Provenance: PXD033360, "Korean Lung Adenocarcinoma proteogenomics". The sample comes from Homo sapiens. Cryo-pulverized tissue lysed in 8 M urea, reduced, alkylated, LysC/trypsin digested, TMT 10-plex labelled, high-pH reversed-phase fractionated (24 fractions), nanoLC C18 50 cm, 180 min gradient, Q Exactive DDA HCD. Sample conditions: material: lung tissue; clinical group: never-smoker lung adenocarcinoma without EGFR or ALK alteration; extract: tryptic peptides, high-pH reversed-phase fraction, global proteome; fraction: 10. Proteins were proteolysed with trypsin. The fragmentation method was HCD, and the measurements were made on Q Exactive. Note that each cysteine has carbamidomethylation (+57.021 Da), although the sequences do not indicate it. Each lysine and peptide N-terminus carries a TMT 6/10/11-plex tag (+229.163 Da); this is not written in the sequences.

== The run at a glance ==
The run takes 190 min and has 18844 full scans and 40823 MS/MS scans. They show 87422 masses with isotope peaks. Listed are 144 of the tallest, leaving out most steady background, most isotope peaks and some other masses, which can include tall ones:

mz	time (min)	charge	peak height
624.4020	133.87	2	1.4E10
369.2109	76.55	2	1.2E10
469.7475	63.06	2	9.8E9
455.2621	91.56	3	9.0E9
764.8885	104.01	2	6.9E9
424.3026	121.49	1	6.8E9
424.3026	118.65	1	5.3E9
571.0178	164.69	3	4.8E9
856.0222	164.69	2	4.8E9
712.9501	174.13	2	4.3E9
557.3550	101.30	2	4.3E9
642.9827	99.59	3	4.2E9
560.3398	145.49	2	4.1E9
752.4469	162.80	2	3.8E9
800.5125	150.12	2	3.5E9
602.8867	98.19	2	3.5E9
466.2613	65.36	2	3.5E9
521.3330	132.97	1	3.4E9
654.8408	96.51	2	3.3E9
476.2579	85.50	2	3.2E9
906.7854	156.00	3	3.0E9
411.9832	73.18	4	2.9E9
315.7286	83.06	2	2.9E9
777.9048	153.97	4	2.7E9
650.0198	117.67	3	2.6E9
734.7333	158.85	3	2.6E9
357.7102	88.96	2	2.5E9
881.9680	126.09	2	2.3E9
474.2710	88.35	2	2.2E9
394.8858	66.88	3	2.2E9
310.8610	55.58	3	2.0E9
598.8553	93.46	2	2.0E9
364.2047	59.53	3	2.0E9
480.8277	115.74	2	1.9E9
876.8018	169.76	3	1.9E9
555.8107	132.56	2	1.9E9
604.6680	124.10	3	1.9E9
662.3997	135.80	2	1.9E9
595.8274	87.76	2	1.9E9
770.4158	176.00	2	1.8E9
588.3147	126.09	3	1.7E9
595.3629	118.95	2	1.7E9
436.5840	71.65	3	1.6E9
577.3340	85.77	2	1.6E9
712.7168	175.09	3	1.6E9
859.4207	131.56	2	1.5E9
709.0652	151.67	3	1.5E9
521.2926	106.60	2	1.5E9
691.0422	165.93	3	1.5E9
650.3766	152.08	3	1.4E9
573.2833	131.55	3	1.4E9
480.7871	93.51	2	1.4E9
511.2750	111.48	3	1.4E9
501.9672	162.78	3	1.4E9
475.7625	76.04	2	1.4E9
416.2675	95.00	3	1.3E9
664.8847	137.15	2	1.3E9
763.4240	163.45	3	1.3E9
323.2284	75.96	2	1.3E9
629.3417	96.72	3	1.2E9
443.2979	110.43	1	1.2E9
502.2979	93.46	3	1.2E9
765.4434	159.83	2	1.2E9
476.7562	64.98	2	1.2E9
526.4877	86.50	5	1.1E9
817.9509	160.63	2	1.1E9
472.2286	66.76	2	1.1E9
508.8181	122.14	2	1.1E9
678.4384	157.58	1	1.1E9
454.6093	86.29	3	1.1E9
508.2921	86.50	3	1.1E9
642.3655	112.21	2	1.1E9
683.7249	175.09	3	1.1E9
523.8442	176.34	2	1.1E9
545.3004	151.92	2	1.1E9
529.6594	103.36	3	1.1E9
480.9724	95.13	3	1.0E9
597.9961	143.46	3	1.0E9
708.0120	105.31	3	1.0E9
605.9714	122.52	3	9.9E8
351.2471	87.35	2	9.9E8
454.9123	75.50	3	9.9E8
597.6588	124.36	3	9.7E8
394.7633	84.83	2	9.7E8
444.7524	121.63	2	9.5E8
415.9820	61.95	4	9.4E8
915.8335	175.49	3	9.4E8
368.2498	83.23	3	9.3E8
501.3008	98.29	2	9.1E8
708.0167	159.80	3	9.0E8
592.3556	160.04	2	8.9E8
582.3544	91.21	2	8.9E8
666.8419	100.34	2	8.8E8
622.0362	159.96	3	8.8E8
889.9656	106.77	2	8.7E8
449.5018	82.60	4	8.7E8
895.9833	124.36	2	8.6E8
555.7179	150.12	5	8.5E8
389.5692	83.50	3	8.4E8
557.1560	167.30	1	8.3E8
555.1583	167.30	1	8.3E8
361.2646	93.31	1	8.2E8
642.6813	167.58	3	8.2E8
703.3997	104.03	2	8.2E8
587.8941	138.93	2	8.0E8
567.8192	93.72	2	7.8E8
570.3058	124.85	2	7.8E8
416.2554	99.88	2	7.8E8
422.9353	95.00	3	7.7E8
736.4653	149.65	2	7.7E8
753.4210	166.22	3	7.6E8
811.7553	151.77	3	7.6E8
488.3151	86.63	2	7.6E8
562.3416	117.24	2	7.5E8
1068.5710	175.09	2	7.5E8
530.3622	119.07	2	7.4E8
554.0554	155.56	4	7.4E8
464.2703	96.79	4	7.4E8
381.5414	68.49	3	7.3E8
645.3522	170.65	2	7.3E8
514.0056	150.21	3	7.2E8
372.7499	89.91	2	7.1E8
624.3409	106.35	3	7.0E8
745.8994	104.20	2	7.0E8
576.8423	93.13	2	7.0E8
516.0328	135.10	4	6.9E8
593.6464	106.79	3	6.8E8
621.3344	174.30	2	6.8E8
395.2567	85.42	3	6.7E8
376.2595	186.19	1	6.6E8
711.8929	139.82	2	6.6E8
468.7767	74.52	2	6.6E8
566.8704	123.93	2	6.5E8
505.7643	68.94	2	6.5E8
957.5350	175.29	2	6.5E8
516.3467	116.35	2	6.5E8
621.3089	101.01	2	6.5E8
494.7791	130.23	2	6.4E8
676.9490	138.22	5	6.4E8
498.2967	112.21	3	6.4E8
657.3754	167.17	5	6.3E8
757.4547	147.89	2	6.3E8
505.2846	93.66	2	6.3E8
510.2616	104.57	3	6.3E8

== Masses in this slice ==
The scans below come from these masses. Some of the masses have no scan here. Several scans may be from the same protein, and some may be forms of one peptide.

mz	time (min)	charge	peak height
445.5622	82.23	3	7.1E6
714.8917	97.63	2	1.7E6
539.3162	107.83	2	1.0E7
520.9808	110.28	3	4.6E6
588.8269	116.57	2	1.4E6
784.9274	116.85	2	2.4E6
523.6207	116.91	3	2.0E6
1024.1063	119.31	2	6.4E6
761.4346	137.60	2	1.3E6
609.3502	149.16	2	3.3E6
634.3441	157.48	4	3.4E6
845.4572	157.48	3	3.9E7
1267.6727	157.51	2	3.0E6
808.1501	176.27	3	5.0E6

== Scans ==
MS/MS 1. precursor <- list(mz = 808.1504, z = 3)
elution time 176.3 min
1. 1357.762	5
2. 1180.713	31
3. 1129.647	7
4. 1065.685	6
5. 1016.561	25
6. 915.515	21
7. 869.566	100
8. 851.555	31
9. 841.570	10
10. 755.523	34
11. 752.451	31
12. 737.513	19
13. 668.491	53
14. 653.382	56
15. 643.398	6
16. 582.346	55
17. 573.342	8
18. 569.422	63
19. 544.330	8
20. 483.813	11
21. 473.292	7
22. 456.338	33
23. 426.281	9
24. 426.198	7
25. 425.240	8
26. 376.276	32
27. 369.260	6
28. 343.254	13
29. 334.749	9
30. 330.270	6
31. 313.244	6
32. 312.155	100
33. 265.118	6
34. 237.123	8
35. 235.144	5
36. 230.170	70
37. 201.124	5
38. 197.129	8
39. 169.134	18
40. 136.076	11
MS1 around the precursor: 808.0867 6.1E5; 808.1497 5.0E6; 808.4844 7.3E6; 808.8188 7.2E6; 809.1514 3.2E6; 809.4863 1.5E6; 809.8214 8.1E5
Assigned peaks: b6 at 869.566, cleaved tag at 230.170, b3 at 569.422, b2 at 456.338, y1 at 376.276, b6-H2O at 851.555, b1 at 343.254, a6 at 841.570
First choice: LLLTAQQM(ox)LQDSKTK with an M+1 precursor (favoured, 65%)

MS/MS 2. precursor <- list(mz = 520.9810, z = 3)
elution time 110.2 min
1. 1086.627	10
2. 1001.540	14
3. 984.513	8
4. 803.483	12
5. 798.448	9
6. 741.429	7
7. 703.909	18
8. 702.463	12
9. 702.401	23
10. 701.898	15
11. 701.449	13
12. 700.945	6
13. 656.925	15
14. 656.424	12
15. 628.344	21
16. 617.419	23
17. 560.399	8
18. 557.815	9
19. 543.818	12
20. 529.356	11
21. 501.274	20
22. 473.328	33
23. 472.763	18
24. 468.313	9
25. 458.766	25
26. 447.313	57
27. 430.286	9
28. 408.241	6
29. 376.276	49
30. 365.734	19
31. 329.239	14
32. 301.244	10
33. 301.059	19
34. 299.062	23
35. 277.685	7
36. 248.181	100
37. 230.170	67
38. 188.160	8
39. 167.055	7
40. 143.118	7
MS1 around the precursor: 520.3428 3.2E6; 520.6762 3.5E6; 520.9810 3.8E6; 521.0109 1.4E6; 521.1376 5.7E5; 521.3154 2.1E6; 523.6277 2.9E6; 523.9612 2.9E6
Assigned peaks: cleaved tag at 230.170, y2 at 447.313, y1 at 376.276, y4 at 617.419, b3-NH3 at 628.344, b7^2 at 501.274, b6^2 at 472.763, b7 at 1001.540, y6 at 803.483, b5-NH3 at 798.448, b2-NH3 at 468.313, b8^2 at 557.815, y2-NH3 at 430.286, b7-NH3 at 984.513, y3 at 560.399, b4-NH3 at 741.429, b5^2 at 408.241
First choice: RVCLGEGLAK (secure, 99%)

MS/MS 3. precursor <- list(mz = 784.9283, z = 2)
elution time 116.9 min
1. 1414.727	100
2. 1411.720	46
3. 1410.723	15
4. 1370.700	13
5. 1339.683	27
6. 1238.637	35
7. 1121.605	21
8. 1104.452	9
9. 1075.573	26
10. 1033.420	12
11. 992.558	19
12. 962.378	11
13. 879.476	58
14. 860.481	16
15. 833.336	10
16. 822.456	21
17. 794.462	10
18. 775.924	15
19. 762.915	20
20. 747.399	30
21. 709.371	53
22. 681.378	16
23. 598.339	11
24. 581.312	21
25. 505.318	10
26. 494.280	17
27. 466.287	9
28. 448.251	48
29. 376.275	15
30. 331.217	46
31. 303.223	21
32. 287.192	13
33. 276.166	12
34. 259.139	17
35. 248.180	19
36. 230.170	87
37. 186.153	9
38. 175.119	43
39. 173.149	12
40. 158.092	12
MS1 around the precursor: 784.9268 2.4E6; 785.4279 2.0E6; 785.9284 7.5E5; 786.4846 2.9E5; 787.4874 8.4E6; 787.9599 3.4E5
Assigned peaks: cleaved tag at 230.170, b6 at 879.476, b4 at 709.371, y4 at 448.251, b1 at 331.217, y1 at 175.119, y11 at 1238.637, y7 at 747.399, y10 at 1075.573, b5 at 822.456, b8 at 1121.605, b3 at 581.312, a1 at 303.223, b7 at 992.558, y2-NH3 at 259.139, b2 at 494.280, y8 at 860.481, a4 at 681.378, parent-H2O^2 at 775.924, y1-NH3 at 158.092, y2 at 276.166, a5 at 794.462, a2 at 466.287
First choice: TYSQIGIEATTR (secure, 99%)

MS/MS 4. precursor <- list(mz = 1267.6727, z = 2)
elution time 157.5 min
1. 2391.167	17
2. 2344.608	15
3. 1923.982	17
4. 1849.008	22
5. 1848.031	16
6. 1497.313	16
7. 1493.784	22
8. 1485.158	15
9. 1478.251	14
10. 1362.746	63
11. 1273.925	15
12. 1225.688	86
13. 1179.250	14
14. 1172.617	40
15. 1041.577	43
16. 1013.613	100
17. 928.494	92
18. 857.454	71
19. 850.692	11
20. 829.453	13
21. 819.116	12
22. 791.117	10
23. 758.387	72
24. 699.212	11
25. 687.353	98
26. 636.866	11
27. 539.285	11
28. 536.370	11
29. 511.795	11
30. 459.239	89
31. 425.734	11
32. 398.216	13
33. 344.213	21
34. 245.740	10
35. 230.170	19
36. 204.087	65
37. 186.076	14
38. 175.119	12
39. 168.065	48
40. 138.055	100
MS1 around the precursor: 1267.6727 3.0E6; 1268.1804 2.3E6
Assigned peaks: y10 at 1013.613, b4 at 687.353, b7 at 928.494, b2 at 459.239, y12 at 1225.688, b5 at 758.387, b6 at 857.454, y13 at 1362.746, b8 at 1041.577, b9 at 1172.617, y14 at 1493.784, b1 at 344.213, cleaved tag at 230.170, y1 at 175.119
First choice: NDLDAVALMHPDGSAVVVVLNR (probable, 90%)

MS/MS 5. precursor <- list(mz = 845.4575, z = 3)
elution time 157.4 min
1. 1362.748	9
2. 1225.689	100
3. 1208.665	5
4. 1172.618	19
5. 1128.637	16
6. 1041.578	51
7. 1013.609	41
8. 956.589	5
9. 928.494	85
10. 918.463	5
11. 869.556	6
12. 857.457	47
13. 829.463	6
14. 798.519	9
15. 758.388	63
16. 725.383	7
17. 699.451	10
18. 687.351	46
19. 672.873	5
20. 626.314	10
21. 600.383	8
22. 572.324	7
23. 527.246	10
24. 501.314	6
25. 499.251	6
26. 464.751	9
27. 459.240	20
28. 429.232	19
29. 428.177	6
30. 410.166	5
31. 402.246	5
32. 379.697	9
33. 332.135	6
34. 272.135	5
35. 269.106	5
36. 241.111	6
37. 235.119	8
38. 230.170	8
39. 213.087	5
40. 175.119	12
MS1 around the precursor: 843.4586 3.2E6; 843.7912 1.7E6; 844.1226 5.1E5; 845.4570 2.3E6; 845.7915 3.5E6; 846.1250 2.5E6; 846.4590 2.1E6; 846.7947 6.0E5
Same neutral mass as scan 4, at another charge and at about the same time. Shared peaks include scan 4's b6, b7, b8, b9, y1, y10, y12 and y13.
Assigned peaks: y12 at 1225.689, b7 at 928.494, b5 at 758.388, b8 at 1041.578, b6 at 857.457, b4 at 687.351, y10 at 1013.609, b2 at 459.240, b9 at 1172.618, y11 at 1128.637, y1 at 175.119, internal PDGSAV at 527.246, y6 at 699.451, y13 at 1362.748, y7 at 798.519, cleaved tag at 230.170, internal HP at 235.119, y5 at 600.383, b3 at 572.324, a6 at 829.463, internal PDGSA at 428.177, y8 at 869.556, y4 at 501.314, internal MH-CO at 241.111, internal MH at 269.106, b16^2 at 918.463, internal PD at 213.087, y9 at 956.589, y12-NH3 at 1208.665, y2-NH3 at 272.135, y3 at 402.246, y13-H2O^2 at 672.873
First choice: NDLDAVALMHPDGSAVVVVLNR (secure, 99%)

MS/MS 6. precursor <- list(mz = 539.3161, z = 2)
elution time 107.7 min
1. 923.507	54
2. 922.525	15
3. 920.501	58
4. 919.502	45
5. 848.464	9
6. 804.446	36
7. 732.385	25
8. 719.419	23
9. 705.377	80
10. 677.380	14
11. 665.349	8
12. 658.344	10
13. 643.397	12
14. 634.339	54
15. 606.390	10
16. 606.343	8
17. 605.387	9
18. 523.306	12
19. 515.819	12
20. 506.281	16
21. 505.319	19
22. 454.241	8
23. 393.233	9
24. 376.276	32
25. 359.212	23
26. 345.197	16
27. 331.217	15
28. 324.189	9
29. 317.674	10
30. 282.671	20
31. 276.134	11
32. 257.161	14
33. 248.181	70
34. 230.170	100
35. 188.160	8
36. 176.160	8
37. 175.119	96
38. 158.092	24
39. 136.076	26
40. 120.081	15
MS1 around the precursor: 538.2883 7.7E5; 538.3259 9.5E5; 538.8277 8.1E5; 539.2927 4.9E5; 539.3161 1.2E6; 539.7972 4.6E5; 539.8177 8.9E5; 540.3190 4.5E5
Assigned peaks: cleaved tag at 230.170, y1 at 175.119, b4 at 705.377, b3 at 634.339, b5 at 804.446, y1-NH3 at 158.092, y6 at 719.419, b1 at 359.212, b2 at 506.281, immonium F at 120.081, a1 at 331.217, a4 at 677.380, y2-NH3 at 257.161, a3 at 606.343
First choice: EFQAVVR (secure, 99%)

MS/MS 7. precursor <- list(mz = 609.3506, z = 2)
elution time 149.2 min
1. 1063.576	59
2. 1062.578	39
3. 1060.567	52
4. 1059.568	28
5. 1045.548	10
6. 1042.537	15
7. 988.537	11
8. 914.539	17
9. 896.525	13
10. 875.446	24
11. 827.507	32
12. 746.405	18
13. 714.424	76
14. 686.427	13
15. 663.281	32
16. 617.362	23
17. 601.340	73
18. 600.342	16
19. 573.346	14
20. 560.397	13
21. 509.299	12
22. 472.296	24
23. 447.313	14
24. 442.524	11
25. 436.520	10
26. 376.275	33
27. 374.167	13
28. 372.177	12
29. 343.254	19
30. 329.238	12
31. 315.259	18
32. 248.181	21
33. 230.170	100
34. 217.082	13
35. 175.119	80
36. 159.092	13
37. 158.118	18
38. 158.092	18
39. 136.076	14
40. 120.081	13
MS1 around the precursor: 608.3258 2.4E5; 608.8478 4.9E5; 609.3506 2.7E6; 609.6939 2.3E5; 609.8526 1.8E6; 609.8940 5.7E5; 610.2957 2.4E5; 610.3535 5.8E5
Assigned peaks: cleaved tag at 230.170, y1 at 175.119, b4 at 714.424, b3 at 601.340, b5 at 827.507, b2 at 472.296, y7 at 875.446, y5 at 617.362, b1 at 343.254, y1-NH3 at 158.092, y6 at 746.405, a1 at 315.259, b6 at 914.539, parent-H2O^2 at 600.342, a3 at 573.346, internal SE at 217.082, y3-NH3 at 374.167, a4 at 686.427, b6-H2O at 896.525, internal EEL at 372.177
First choice: LEELLSER (secure, 99%)

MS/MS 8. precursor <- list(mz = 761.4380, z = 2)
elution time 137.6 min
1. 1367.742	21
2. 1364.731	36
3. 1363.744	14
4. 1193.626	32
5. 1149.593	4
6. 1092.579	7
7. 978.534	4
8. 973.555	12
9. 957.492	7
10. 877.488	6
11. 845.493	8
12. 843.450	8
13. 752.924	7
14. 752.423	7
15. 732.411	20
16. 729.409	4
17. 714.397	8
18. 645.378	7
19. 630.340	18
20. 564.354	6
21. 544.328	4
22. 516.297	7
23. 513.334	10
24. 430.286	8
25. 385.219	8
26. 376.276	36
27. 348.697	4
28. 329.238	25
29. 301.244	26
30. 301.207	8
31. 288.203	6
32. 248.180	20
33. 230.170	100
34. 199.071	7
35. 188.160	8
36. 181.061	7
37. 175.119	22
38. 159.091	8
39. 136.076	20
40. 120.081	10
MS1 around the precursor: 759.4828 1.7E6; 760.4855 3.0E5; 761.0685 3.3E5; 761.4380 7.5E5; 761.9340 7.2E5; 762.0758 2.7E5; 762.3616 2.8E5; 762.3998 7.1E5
Assigned peaks: cleaved tag at 230.170, y10 at 1193.626, a1 at 301.244, b1 at 329.238, y1 at 175.119, b5 at 732.411, b7 at 973.555, immonium F at 120.081, b2 at 430.286, b5-H2O at 714.397, b6 at 845.493, y3-NH3 at 385.219, b4 at 645.378, y9 at 1092.579, parent-NH3^2 at 752.924, parent-H2O^2 at 752.423, y2 at 288.203, y7 at 877.488, b3 at 544.328, y8 at 978.534
First choice: VTNTSIQFNLR (probable, 90%)

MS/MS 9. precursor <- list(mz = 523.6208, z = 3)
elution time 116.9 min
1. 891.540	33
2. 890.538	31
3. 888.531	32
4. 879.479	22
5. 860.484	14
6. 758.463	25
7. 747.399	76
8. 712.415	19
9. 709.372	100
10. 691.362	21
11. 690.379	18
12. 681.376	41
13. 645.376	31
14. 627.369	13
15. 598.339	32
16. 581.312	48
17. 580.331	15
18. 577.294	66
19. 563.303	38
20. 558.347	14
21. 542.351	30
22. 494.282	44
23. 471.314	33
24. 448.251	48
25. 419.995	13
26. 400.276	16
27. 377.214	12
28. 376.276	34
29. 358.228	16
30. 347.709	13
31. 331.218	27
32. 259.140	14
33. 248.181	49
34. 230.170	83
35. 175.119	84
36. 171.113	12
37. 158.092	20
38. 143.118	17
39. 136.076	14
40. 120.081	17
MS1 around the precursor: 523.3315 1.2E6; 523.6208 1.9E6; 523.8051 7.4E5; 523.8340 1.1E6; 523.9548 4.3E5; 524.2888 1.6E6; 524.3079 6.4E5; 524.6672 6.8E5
Same neutral mass as scan 3, in a different charge state and at about the same time. Recurring here: that scan's b2, b3, b4, b6, y1, y4, y7 and y8.
Assigned peaks: b4 at 709.372, y1 at 175.119, cleaved tag at 230.170, y7 at 747.399, y5 at 577.294, y4 at 448.251, b3 at 581.312, b2 at 494.282, a4 at 681.376, b3-H2O at 563.303, b1 at 331.218, b6 at 879.479, b4-H2O at 691.362, y1-NH3 at 158.092, y6 at 690.379, internal IG-CO at 143.118, immonium Y at 136.076, y2-NH3 at 259.140, y8 at 860.484, y3 at 377.214, internal IG at 171.113
First choice: TYSQIGIEATTR (secure, 99%)

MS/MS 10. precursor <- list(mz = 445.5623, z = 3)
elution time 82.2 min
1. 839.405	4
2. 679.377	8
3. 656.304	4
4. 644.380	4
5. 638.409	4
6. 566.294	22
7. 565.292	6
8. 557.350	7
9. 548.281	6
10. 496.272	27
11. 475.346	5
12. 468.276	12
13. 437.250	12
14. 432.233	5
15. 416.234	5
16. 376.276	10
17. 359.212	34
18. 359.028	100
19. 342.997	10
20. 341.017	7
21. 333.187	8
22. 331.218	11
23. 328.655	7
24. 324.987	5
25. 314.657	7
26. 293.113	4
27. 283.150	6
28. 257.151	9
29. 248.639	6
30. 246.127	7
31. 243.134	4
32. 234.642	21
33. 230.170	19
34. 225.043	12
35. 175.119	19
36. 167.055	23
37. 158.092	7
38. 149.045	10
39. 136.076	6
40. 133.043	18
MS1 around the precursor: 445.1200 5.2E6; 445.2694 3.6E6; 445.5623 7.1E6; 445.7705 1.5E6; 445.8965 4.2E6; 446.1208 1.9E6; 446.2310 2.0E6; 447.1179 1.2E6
Assigned peaks: b1 at 359.212, b2 at 496.272, y4 at 566.294, y1 at 175.119, cleaved tag at 230.170, immonium C(cam) at 133.043, a2 at 468.276, y3 at 437.250, a1 at 331.218, y5 at 679.377, y1-NH3 at 158.092, b3^2 at 328.655, b2^2 at 248.639, immonium Y at 136.076, y4-H2O at 548.281, b3 at 656.304, y6 at 839.405
First choice: EHCIEYVR (secure, 99%)

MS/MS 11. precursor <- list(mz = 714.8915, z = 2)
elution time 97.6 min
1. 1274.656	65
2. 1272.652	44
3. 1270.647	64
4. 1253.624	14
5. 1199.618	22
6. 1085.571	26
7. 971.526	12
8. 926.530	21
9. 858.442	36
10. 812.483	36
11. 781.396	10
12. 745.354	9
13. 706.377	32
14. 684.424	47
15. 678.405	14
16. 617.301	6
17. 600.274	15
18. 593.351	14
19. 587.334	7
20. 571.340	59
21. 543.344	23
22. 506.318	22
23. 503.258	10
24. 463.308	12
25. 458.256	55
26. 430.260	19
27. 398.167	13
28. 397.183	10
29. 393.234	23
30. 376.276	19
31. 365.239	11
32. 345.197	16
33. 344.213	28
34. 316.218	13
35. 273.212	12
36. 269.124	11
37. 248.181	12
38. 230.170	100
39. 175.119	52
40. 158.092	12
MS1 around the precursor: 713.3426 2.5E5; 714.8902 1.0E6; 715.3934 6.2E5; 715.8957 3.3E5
Assigned peaks: cleaved tag at 230.170, b3 at 571.340, b2 at 458.256, y1 at 175.119, b4 at 684.424, b5 at 812.483, y7 at 858.442, parent-NH3^2 at 706.377, b1 at 344.213, y9 at 1085.571, a3 at 543.344, b6 at 926.530, a2 at 430.260, y5-NH3 at 600.274, a1 at 316.218, y1-NH3 at 158.092, y8 at 971.526, y4 at 503.258, y6 at 745.354, y5 at 617.301
First choice: NNILQNAQER (secure, 99%)

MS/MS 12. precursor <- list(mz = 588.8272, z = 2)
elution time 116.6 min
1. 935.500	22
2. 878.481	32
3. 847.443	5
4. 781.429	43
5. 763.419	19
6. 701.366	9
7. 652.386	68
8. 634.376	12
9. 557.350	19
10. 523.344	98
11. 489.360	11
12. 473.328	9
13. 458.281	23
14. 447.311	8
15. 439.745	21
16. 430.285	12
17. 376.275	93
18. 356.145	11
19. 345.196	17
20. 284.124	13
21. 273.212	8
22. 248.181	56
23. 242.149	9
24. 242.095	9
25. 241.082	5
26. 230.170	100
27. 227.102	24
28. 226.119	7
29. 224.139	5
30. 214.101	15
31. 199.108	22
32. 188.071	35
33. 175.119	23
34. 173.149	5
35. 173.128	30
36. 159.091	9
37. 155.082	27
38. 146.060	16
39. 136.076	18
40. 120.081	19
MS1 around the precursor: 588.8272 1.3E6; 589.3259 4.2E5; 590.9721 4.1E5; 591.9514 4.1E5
Assigned peaks: nothing assigned
First choice: no reliable match

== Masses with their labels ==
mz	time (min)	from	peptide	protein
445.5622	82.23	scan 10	EHCIEYVR	UBA3
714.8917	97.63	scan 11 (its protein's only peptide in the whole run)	NNILQNAQER	SNAPIN (rests on one peptide)
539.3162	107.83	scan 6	EFQAVVR	CYP2S1
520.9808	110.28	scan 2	RVCLGEGLAK	CYP2S1
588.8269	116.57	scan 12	not assigned	-
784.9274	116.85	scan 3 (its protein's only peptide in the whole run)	TYSQIGIEATTR	AFMID (rests on one peptide)
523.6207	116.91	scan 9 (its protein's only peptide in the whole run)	TYSQIGIEATTR	AFMID (rests on one peptide)
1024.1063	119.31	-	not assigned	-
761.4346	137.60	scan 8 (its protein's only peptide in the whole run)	VTNTSIQFNLR	PNPLA2 (rests on one peptide)
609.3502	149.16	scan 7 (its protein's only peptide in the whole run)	LEELLSER	BBS9 (rests on one peptide)
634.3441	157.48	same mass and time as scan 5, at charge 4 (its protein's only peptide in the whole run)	NDLDAVALMHPDGSAVVVVLNR	GBA1 (rests on one peptide)
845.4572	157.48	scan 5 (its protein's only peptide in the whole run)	NDLDAVALMHPDGSAVVVVLNR	GBA1 (rests on one peptide)
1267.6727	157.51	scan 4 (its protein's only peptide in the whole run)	NDLDAVALMHPDGSAVVVVLNR	GBA1 (rests on one peptide)
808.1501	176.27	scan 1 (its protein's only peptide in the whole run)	LLLTAQQM(ox)LQDSKTK with an M+1 precursor (uncertain)	PKN1, if the peptide is right (rests on one peptide)

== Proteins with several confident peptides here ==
- Scans 2 and 6: 2 peptides of Cytochrome P450 2S1 (CYP2S1, Q96SQ9). These scans cover residues 197-203 and 438-447 of its 504 residues.